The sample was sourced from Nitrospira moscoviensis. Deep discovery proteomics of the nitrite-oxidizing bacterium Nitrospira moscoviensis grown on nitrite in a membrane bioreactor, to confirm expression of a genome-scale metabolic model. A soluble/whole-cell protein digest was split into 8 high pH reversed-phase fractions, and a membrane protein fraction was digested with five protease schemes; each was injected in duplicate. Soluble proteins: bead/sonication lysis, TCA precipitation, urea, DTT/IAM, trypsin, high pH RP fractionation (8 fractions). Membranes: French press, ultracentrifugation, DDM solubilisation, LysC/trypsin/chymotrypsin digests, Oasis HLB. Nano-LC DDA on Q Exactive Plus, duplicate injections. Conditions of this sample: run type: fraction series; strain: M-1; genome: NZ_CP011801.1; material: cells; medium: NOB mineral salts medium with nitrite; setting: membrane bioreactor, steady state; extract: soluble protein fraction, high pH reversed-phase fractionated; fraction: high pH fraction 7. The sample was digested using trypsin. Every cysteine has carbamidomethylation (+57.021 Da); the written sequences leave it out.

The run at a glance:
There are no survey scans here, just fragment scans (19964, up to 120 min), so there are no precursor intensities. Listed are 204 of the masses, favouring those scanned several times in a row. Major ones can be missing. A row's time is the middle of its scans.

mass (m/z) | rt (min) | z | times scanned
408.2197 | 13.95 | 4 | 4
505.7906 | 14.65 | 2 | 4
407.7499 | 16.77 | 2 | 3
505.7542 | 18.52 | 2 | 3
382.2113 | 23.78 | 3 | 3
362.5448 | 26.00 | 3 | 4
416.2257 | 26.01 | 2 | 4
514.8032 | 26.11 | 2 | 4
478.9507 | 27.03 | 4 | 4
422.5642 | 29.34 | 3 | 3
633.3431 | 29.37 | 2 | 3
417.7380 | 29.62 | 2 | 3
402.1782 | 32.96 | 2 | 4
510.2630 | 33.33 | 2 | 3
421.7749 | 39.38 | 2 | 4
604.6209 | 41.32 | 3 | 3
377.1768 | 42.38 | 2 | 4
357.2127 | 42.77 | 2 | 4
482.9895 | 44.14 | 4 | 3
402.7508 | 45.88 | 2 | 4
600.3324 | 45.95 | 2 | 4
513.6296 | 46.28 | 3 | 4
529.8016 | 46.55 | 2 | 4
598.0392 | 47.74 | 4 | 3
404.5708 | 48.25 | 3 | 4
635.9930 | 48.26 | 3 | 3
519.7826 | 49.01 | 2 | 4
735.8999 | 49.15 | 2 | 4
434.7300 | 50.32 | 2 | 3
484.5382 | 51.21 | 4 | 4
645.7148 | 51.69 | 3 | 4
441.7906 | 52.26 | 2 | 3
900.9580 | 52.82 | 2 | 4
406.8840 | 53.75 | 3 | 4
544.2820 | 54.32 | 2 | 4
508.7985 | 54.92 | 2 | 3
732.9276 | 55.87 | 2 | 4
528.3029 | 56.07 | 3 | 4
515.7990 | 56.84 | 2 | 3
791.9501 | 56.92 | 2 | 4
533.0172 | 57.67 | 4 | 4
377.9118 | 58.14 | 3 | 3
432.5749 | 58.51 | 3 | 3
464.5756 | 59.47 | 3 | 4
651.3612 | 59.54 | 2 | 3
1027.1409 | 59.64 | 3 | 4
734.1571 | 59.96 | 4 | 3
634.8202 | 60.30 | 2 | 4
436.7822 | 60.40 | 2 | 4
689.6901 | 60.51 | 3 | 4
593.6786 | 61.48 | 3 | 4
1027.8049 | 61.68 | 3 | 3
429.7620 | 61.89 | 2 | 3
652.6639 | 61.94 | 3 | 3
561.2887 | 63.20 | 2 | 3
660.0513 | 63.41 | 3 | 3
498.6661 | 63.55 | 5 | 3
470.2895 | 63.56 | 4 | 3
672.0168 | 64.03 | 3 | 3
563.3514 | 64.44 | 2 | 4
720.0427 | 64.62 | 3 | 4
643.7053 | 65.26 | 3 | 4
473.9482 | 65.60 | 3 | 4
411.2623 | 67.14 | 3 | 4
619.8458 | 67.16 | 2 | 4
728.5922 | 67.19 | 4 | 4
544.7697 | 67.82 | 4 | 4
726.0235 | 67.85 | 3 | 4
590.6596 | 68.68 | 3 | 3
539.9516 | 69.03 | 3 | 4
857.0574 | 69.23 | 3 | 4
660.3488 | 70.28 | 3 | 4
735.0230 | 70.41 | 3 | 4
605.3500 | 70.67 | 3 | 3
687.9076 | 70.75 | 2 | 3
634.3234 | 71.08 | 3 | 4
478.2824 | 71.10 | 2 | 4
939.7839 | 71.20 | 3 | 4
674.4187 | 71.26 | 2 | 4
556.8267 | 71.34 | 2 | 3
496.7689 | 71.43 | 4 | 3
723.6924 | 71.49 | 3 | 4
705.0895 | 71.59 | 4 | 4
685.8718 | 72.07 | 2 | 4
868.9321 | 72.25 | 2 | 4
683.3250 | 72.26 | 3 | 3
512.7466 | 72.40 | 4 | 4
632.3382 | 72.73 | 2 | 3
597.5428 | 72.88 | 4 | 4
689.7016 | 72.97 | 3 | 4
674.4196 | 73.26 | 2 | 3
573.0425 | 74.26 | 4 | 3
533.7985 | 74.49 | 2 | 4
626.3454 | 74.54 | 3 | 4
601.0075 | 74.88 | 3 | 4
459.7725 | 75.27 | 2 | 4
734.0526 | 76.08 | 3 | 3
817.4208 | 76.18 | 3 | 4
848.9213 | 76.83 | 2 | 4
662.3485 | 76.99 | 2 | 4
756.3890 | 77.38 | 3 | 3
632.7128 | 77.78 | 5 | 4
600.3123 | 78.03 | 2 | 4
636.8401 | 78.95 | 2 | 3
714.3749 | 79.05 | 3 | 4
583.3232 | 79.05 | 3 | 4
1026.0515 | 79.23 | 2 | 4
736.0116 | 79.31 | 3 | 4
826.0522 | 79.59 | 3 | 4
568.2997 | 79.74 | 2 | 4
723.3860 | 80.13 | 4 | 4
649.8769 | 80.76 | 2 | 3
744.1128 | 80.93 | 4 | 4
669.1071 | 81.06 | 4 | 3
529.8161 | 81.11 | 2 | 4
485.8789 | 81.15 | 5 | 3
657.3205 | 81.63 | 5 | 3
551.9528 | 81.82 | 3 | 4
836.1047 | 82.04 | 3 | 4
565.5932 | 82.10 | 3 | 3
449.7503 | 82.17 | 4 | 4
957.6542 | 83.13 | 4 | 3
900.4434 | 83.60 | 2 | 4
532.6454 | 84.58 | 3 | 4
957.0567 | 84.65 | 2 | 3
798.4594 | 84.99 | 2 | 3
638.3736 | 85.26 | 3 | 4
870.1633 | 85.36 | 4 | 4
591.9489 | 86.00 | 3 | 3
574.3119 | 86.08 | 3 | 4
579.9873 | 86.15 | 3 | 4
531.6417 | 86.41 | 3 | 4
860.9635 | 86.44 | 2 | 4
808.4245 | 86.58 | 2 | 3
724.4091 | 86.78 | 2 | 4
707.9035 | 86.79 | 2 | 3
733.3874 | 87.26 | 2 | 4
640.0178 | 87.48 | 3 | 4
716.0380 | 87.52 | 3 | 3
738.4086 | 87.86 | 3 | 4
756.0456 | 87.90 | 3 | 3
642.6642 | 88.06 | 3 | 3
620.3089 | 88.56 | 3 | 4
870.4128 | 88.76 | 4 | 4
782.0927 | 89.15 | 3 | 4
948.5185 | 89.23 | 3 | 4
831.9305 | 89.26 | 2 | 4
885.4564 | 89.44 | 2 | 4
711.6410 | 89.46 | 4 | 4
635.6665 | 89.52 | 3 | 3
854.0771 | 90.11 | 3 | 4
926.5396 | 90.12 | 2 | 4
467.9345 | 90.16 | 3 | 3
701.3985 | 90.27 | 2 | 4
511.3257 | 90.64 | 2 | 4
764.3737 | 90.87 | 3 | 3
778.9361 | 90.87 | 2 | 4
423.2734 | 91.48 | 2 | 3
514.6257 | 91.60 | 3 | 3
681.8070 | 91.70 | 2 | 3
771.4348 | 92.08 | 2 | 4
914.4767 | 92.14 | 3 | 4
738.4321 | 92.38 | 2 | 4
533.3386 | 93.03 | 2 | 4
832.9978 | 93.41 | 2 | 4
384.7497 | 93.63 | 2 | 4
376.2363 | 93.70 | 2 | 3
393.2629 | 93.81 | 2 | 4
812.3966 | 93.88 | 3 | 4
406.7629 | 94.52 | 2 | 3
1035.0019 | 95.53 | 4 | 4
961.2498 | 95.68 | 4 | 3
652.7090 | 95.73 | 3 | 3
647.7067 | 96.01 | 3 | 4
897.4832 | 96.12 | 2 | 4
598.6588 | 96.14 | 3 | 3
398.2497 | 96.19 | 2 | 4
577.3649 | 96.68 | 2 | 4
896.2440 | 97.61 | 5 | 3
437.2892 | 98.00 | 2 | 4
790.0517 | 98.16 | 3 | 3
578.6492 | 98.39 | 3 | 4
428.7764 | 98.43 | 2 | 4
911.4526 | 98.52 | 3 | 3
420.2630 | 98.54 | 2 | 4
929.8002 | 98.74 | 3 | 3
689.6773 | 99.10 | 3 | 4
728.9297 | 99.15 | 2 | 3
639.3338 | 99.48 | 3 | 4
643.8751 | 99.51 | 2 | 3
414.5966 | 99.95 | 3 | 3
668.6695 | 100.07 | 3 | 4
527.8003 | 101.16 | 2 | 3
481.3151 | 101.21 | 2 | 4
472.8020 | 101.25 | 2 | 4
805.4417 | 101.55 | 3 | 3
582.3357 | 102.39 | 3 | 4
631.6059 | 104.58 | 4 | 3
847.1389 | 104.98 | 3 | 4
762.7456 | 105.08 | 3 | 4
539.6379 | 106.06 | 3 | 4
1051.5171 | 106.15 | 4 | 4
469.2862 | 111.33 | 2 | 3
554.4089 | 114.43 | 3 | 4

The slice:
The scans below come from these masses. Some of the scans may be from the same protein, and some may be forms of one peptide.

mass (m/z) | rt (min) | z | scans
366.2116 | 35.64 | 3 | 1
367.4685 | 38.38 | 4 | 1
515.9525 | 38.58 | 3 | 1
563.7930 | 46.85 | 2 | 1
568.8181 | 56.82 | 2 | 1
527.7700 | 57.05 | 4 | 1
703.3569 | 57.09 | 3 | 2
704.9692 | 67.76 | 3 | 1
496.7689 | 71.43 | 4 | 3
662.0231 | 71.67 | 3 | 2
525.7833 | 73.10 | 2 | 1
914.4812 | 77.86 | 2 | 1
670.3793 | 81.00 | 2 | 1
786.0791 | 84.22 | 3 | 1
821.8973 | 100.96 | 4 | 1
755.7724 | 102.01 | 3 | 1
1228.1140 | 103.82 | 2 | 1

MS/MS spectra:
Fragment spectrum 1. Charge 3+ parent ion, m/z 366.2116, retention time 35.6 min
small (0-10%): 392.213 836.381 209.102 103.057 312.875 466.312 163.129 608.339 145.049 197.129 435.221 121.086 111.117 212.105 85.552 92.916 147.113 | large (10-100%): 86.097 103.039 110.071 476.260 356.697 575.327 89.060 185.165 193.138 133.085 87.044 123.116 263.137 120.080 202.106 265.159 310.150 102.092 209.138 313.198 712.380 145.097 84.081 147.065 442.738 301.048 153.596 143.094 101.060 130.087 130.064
Candidate peptides:
#1 VITAHVGRPF, 0.99
Source protein: Proteinase inhibitor I42 chagasin domain-containing protein (NITMOv2_4487, A0A0K2GIU6)
Annotation: 86.097 (imm. L/I), 110.071 (imm. H), 120.080 (imm. F), 185.165 (a2), 209.102 (internal AH), 263.137 (y2), 310.150 (internal TAH), 313.198 (internal VGR), 356.697 (y6(2+)), 392.213 (y7(2+)), 442.738 (y8(2+)), 476.260 (y4), 575.327 (y5), 712.380 (y6)

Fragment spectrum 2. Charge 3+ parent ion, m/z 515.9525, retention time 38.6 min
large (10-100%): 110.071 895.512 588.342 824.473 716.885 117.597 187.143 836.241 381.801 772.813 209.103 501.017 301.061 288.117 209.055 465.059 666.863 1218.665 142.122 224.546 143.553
Candidate peptides:
#1 ITDALHAHVAALASR, 0.90
Source protein: AMP-dependent synthetase and ligase (NITMOv2_2743, A0A0K2GDX8)
Annotation: 110.071 (imm. H), 187.143 (a2), 209.103 (internal HA), 288.117 (internal TDA), 588.342 (y6), 716.885 (y14(2+)), 824.473 (y8), 895.512 (y9)

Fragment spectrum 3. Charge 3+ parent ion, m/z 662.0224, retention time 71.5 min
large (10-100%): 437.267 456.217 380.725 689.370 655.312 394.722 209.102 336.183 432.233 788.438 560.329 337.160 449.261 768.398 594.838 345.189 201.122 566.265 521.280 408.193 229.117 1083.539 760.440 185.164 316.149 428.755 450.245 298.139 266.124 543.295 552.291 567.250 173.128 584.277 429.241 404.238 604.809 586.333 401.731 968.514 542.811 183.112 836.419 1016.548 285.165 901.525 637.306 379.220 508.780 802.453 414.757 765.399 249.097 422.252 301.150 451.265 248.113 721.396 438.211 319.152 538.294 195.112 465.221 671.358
Candidate peptides:
#1 RQFKEVIDSLLAQHAGTA, 0.99
Source protein: Thioredoxin (trxA, A0A0K2GBA9)
Annotation: 173.128 (internal SL-28), 183.112 (internal SL-18), 201.122 (internal SL), 209.102 (internal HA), 229.117 (internal EV), 266.124 (internal QH), 285.165 (b2), 298.139 (internal IDS-18), 301.150 (y4-18), 316.149 (internal IDS), 319.152 (y7-18(2+)), 336.183 (b5-18(2+)), 337.160 (internal AQH), 345.189 (b5(2+)), 394.722 (b6(2+)), 404.238 (a3), 432.233 (b3), 438.211 (y5-18), 450.245 (internal LAQH), 451.265 (b7(2+)), 456.217 (y5), 508.780 (b8(2+)), 543.295 (b4-17), 552.291 (b9(2+)), 560.329 (b4), 566.265 (y6-18), 567.250 (y6-17), 584.277 (y6), 637.306 (y7-18), 655.312 (y7), 671.358 (b5-18), 689.370 (b5), 760.440 (a6), 768.398 (y8), 788.438 (b6), 901.525 (b7), 968.514 (y10), 1016.548 (b8), 1083.539 (y11)

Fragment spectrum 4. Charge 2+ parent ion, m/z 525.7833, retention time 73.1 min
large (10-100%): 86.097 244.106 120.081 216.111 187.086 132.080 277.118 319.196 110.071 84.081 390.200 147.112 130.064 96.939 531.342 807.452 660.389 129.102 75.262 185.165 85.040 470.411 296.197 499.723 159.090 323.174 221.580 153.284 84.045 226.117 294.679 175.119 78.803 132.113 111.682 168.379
Candidate peptides:
#1 GWFEIVTAK, 0.99
Source protein: D-lactate dehydrogenase (cytochrome) (NITMOv2_1866, A0A0K2GBE0)
Annotation: 84.045 (imm. E-18), 84.081 (imm. K-17), 86.097 (imm. L/I), 120.081 (imm. F), 129.102 (y1-18), 147.112 (y1), 159.090 (imm. W), 216.111 (a2), 244.106 (b2), 277.118 (internal FE), 319.196 (y3), 390.200 (internal FEI), 531.342 (y5), 660.389 (y6), 807.452 (y7)

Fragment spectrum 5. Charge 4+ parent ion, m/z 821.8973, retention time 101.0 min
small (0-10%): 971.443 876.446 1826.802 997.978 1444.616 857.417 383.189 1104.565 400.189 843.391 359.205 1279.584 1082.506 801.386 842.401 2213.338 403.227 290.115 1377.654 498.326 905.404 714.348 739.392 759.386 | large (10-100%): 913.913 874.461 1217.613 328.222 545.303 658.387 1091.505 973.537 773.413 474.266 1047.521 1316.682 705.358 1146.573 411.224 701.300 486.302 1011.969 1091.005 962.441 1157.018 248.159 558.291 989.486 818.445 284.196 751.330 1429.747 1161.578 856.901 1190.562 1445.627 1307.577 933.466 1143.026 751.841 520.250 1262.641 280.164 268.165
Candidate peptides:
#1 AGRDWDCFVTVHGPIDPVTGMVTDIAALDR, 0.99
Source protein: 6-carboxy-5,6,7,8-tetrahydropterin synthase (NITMOv2_4338, A0A0K2GIL9)
Annotation: 268.165 (internal GPI), 290.115 (internal TGM), 383.189 (internal GPID), 400.189 (b4), 403.227 (y3), 474.266 (y4), 545.303 (y5), 658.387 (y6), 701.300 (b6), 751.330 (b13(2+)), 773.413 (y7), 857.417 (y8-17), 874.461 (y8), 905.404 (b16-17(2+)), 913.913 (b16(2+)), 962.441 (b17(2+)), 973.537 (y9), 989.486 (y19(2+)), 1011.969 (b18(2+)), 1082.506 (b20-17(2+)), 1091.005 (b20(2+)), 1091.505 (b20(2+) 13C), 1104.565 (y10), 1161.578 (y11), 1262.641 (y12), 1279.584 (a11), 1307.577 (b11), 1444.616 (b12), 1445.627 (b12 13C), 1826.802 (b16)
Probable co-eluting peptide: TILVAVNDIFFYTK (2+, m/z 822.45): 248.159 (y2), 328.222 (b3), 411.224 (y3), 498.326 (b5), 558.291 (y4), 705.358 (y5), 818.445 (y6), 933.466 (y7), 1146.573 (y9), 1217.613 (y10), 1316.682 (y11)

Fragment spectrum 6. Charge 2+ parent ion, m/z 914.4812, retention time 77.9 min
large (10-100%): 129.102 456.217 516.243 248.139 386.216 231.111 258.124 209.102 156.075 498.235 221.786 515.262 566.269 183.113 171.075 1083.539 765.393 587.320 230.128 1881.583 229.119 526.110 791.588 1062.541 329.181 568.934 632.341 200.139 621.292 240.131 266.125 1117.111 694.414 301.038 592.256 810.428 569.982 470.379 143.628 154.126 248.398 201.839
Against scan 3, this peptide measures about 156.10 Da lighter. Recurring here: that scan's y5 and y11. Shifted by that mass: scan 3's b6 to 632.341 (b5 here).
Candidate peptides:
#1 QFKEVIDSLLAQHAGTA, 0.80
Source protein: Thioredoxin (trxA, A0A0K2GBA9), if the peptide is right
Annotation: 248.139 (a2), 258.124 (b2-18), 266.125 (internal HAG), 386.216 (b3-18), 456.217 (y5), 515.262 (b4-18), 516.243 (b4-17), 566.269 (y6-18), 587.320 (b10(2+)), 632.341 (b5), 810.428 (b15-18(2+)), 1083.539 (y11)

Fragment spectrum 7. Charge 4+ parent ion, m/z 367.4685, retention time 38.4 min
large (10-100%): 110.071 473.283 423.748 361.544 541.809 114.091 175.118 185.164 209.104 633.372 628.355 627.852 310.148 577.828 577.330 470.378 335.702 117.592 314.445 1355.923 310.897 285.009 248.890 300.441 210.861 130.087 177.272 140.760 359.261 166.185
Compared with scan 1, this peptide measures about 370.23 Da heavier. Shifted by that mass, divided by the ion's charge: scan 1's y2 to 633.372 (y5 here), y6(2+) to 541.809 (y9(2+) here), y7(2+) to 577.330 (y10(2+) here), y8(2+) to 627.852 (y11(2+) here).
Candidate peptides:
#1 VITAHVGRPFTIR, 0.99
Source protein: Proteinase inhibitor I42 chagasin domain-containing protein (NITMOv2_4487, A0A0K2GIU6)
Annotation: 110.071 (imm. H), 175.118 (y1), 185.164 (a2), 209.104 (internal AH), 310.148 (internal TAH), 361.544 (y9(3+)), 423.748 (y7(2+)), 473.283 (y8(2+)), 541.809 (y9(2+)), 577.330 (y10(2+)), 577.828 (y10(2+) 13C), 627.852 (y11(2+)), 628.355 (y11(2+) 13C), 633.372 (y5)

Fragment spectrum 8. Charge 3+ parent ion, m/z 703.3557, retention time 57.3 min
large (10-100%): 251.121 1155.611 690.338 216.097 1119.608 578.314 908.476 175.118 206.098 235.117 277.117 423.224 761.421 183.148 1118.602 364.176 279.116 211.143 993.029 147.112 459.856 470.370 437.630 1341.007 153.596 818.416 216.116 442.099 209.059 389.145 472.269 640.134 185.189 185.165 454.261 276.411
Candidate peptides:
#1 MFEFQAAKPGTHQIVFEK, 0.60
Source protein: Proteinase inhibitor I42 chagasin domain-containing protein (NITMOv2_4487, A0A0K2GIU6), if the peptide is right
Annotation: 147.112 (y1), 251.121 (a2), 279.116 (b2), 423.224 (y3), 578.314 (y10(2+)), 1155.611 (y10)

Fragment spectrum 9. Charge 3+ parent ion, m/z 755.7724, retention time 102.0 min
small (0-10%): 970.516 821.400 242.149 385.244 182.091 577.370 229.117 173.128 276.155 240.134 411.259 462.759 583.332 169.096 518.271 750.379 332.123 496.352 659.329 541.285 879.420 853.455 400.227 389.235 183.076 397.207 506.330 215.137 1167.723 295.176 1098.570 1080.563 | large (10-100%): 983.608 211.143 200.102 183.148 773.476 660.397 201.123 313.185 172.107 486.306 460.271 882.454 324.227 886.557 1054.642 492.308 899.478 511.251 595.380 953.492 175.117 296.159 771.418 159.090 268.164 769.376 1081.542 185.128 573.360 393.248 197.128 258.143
Candidate peptides:
#1 QALTDKEIAQLAPLLSLALEK, 0.99
Source protein: Uncharacterized protein (NITMOv2_4758, A0A0K2GKH1)
Annotation: 169.096 (internal AP), 172.107 (a2), 173.128 (internal LS-28), 182.091 (b2-18), 183.076 (b2-17), 183.148 (internal PL-28), 185.128 (internal AL), 197.128 (internal LT-18), 200.102 (b2), 201.123 (internal LS), 211.143 (internal PL), 215.137 (internal LT), 242.149 (internal QL), 258.143 (y2-18), 276.155 (y2), 295.176 (b3-18), 296.159 (b3-17), 313.185 (b3), 324.227 (internal PLL), 385.244 (internal LSLA), 389.235 (y3), 397.207 (b4-17), 411.259 (internal PLLS), 460.271 (y4), 492.308 (y9(2+)), 511.251 (b5-18), 541.285 (b10-17(2+)), 573.360 (y5), 595.380 (internal PLLSLA), 660.397 (y6), 769.376 (b7-17), 773.476 (y7), 882.454 (b8-17), 886.557 (y8), 899.478 (b8), 953.492 (b9-17), 970.516 (b9), 983.608 (y9), 1054.642 (y10), 1080.563 (b10-18), 1081.542 (b10-17), 1098.570 (b10), 1167.723 (y11)

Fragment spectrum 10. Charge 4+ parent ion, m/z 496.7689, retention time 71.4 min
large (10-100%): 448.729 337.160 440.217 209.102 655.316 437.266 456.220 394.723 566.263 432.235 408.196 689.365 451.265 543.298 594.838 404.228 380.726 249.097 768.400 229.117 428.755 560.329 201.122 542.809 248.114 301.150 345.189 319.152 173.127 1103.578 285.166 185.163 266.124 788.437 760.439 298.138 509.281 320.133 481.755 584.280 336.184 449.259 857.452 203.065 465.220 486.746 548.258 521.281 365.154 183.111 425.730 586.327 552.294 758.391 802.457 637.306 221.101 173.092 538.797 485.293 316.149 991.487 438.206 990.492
Same neutral mass as scan 3, in a different charge state and at about the same time. Shared peaks include that scan's b6, b6(2+), b7(2+), b9(2+), y5, y6, y7 and y8.
Candidate peptides:
#1 RQFKEVIDSLLAQHAGTA, 0.99
Source protein: Thioredoxin (trxA, A0A0K2GBA9)
Annotation: 173.092 (y2-18), 266.124 (internal HAG), 285.166 (b2), 298.138 (internal IDS-18), 301.150 (y4-18), 316.149 (internal IDS), 319.152 (y7-18(2+)), 336.184 (b5-18(2+)), 337.160 (internal AQH), 345.189 (b5(2+)), 394.723 (b6(2+)), 404.228 (internal QFK), 408.196 (internal AQHA), 425.730 (y16(4+)), 432.235 (b3), 438.206 (y5-18), 451.265 (b7(2+)), 456.220 (y5), 543.298 (b4-17), 552.294 (b9(2+)), 560.329 (b4), 566.263 (y6-18), 584.280 (y6), 637.306 (y7-18), 655.316 (y7), 689.365 (b5), 760.439 (a6), 768.400 (y8), 788.437 (b6), 1103.578 (b9)

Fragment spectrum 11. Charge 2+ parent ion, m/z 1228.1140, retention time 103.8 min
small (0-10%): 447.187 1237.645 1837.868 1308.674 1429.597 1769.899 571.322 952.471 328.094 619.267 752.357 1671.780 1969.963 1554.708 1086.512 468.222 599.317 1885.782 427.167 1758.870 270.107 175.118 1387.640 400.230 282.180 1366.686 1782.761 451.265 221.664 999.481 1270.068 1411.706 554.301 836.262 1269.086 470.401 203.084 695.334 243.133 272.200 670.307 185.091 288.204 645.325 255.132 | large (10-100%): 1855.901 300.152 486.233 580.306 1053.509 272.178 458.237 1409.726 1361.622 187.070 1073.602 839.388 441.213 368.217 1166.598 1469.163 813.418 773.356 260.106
Candidate peptides:
#1 GELWIPSFDTAALTLSGDEYLR with an M+1 precursor, 0.99
Source protein: Proteinase inhibitor I42 chagasin domain-containing protein (NITMOv2_4487, A0A0K2GIU6)
Annotation: 175.118 (y1), 185.091 (internal PS), 187.070 (b2), 243.133 (internal EL), 288.204 (y2), 300.152 (b3), 447.187 (internal PSFD), 451.265 (y3), 458.237 (a4), 468.222 (b4-18), 486.233 (b4), 571.322 (a5), 580.306 (y4), 599.317 (b5), 619.267 (internal PSFDTA), 695.334 (y5), 752.357 (y6), 839.388 (y7), 952.471 (y8), 1053.509 (y9), 1166.598 (y10), 1237.645 (y11), 1308.674 (y12), 1409.726 (y13), 1758.870 (y16), 1837.868 (y17-18), 1855.901 (y17)

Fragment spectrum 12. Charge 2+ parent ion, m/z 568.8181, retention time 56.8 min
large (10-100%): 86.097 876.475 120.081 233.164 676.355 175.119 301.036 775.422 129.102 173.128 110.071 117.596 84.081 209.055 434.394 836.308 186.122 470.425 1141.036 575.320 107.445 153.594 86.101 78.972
Candidate peptides:
#1 IFTVTSLAER, 0.99
Source protein: AMP-dependent synthetase and ligase (NITMOv2_2743, A0A0K2GDX8)
Annotation: 86.097 (imm. L/I), 120.081 (imm. F), 175.119 (y1), 233.164 (a2), 575.320 (y5), 676.355 (y6), 775.422 (y7), 876.475 (y8)

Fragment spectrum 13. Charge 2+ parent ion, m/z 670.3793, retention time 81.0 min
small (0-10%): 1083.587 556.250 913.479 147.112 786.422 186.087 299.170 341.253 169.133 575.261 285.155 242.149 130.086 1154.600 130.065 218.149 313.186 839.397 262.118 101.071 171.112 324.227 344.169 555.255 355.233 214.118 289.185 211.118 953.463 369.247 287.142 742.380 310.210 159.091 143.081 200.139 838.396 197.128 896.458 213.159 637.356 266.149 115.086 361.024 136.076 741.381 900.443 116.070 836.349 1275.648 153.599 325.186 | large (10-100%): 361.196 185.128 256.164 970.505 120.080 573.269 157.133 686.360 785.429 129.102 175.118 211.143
Candidate peptides:
#1 LAALGQVLPDWR with an M+1 precursor, 0.99
Source protein: dTDP-4-dehydrorhamnose reductase (rfbD, A0A0K2GG00)
Annotation: 101.071 (imm. Q), 115.086 (internal AA-28), 143.081 (internal AA), 157.133 (a2), 159.091 (imm. W), 171.112 (internal LG), 175.118 (y1), 185.128 (b2), 186.087 (internal GQ), 211.143 (internal LP), 213.159 (internal VL), 242.149 (internal ALG), 256.164 (b3), 285.155 (internal GQV), 299.170 (internal LGQ), 310.210 (internal VLP), 313.186 (internal AALG), 341.253 (a4), 344.169 (y2-17), 361.196 (y2), 369.247 (b4), 556.250 (y4-17), 573.269 (y4), 686.360 (y5), 785.429 (y6), 896.458 (y7-17), 913.479 (y7), 970.505 (y8), 1083.587 (y9)

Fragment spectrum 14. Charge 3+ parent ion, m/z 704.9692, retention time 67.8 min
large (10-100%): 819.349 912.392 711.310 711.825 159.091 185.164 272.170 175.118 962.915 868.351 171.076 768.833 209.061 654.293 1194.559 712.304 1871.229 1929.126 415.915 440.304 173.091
Candidate peptides:
#1 STTWTDNPWRPFCCER, 0.99
Source protein: DNA gyrase inhibitor YacG (yacG, A0A0K2GI93)
Annotation: 159.091 (imm. W), 171.076 (b2-18), 175.118 (y1), 654.293 (y9(2+)), 711.310 (y10(2+)), 768.833 (y11(2+)), 819.349 (y12(2+)), 868.351 (y6), 912.392 (y13(2+)), 962.915 (y14(2+))

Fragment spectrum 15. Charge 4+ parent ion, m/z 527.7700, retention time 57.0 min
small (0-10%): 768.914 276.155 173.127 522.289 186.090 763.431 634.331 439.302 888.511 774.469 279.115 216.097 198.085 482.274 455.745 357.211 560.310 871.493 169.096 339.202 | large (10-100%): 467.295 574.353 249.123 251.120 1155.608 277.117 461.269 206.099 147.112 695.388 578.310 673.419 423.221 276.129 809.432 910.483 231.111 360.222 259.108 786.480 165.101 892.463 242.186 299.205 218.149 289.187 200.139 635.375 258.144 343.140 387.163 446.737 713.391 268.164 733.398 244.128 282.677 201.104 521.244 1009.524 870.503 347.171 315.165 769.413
Candidate peptides:
#1 MFEFQAAKPGTHQIVFEK, 0.99
Source protein: Proteinase inhibitor I42 chagasin domain-containing protein (NITMOv2_4487, A0A0K2GIU6)
Annotation: 147.112 (y1), 251.120 (a2), 258.144 (y2-18), 276.155 (y2), 279.115 (b2), 347.171 (internal FQA), 423.221 (y3), 521.244 (internal PGTHQ), 522.289 (y4), 578.310 (y10(2+)), 634.331 (internal PGTHQI), 635.375 (y5), 713.391 (y13(2+)), 763.431 (y6), 768.914 (y14-17(2+)), 769.413 (y14-17(2+) 13C), 1155.608 (y10)
Probable co-eluting peptide: KGLPAPMNTVLTAAAK (3+, m/z 528.30): 218.149 (y2), 289.187 (y3), 299.205 (b3), 360.222 (y4), 461.269 (y5), 467.295 (b5), 574.353 (y6), 673.419 (y7), 695.388 (b7), 774.469 (y8), 809.432 (b8), 888.511 (y9), 910.483 (b9)

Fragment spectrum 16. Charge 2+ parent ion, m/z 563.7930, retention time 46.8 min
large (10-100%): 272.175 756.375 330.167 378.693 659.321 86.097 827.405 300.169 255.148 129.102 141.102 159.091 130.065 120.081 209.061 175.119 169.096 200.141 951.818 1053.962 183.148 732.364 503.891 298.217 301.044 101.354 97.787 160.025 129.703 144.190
Candidate peptides:
#1 WLAPPGAMQR, 0.90
Source protein: AMP-dependent synthetase and ligase (NITMOv2_2743, A0A0K2GDX8)
Annotation: 86.097 (imm. L/I), 141.102 (internal AP-28), 159.091 (imm. W), 169.096 (internal AP), 175.119 (y1), 272.175 (a2), 300.169 (b2), 330.167 (y6(2+)), 378.693 (y7(2+)), 659.321 (y6), 756.375 (y7), 827.405 (y8)

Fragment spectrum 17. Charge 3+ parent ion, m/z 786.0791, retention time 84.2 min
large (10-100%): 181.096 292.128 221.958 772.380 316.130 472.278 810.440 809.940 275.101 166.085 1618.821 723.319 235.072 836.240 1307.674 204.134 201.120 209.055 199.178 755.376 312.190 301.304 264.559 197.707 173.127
Candidate peptides:
#1 YQVM(+15.99)SIPTILFFKN(+0.98)GQPVEK, 0.80
#2 YQVM(+15.99)SIPTILFFKNGQ(+0.98)PVEK, 0.05
Source protein: Thioredoxin (trxA, A0A0K2GBA9)
Annotation (best match): 275.101 (b2-17), 292.128 (b2), 312.190 (internal IPT), 472.278 (y4), 772.380 (y7), 809.940 (y14(2+)), 810.440 (y14(2+) 13C), 1307.674 (y11)

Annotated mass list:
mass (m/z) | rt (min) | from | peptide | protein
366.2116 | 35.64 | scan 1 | VITAHVGRPF | Proteinase inhibitor I42 chagasin domain-containing protein (A0A0K2GIU6)
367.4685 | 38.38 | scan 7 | VITAHVGRPFTIR | Proteinase inhibitor I42 chagasin domain-containing protein (A0A0K2GIU6)
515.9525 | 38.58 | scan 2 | ITDALHAHVAALASR | AMP-dependent synthetase and ligase (A0A0K2GDX8)
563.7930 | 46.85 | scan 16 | WLAPPGAMQR | AMP-dependent synthetase and ligase (A0A0K2GDX8)
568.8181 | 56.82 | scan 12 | IFTVTSLAER | AMP-dependent synthetase and ligase (A0A0K2GDX8)
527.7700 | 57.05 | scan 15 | MFEFQAAKPGTHQIVFEK | Proteinase inhibitor I42 chagasin domain-containing protein (A0A0K2GIU6)
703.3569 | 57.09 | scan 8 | MFEFQAAKPGTHQIVFEK (uncertain) | Proteinase inhibitor I42 chagasin domain-containing protein (A0A0K2GIU6), if the peptide is right
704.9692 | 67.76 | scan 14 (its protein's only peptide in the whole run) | STTWTDNPWRPFCCER | yacG (rests on one peptide)
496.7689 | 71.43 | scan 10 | RQFKEVIDSLLAQHAGTA | trxA
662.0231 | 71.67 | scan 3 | RQFKEVIDSLLAQHAGTA | trxA
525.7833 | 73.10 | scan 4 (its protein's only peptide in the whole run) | GWFEIVTAK | D-lactate dehydrogenase (cytochrome) (A0A0K2GBE0) (rests on one peptide)
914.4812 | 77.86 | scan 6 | QFKEVIDSLLAQHAGTA (uncertain) | trxA, if the peptide is right
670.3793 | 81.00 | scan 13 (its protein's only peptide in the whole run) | LAALGQVLPDWR with an M+1 precursor | rfbD (rests on one peptide)
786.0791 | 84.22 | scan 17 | YQVM(+15.99)SIPTILFFKN(+0.98)GQPVEK (site uncertain) | trxA
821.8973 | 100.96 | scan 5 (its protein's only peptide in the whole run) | AGRDWDCFVTVHGPIDPVTGMVTDIAALDR | 6-carboxy-5,6,7,8-tetrahydropterin synthase (A0A0K2GIL9) (rests on one peptide)
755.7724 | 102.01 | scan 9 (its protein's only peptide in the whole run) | QALTDKEIAQLAPLLSLALEK | Uncharacterized protein (A0A0K2GKH1) (rests on one peptide)
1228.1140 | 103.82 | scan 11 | GELWIPSFDTAALTLSGDEYLR with an M+1 precursor | Proteinase inhibitor I42 chagasin domain-containing protein (A0A0K2GIU6)

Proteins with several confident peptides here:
- Scans 1, 7, 11 and 15: 4 peptides of Proteinase inhibitor I42 chagasin domain-containing protein (NITMOv2_4487, A0A0K2GIU6). These scans cover residues 19-31, 39-60 and 73-90 of its 114 residues. Scan 8 may belong here too.
- Scans 2, 12 and 16: 3 peptides of AMP-dependent synthetase and ligase (NITMOv2_2743, A0A0K2GDX8). These scans cover residues 112-121, 676-685 and 878-892 of its 900 residues.
- Scans 3, 10 and 17: 2 peptides of Thioredoxin (trxA, A0A0K2GBA9). These scans cover residues 88-107 and 115-132 of its 132 residues. Scan 6 may belong here too.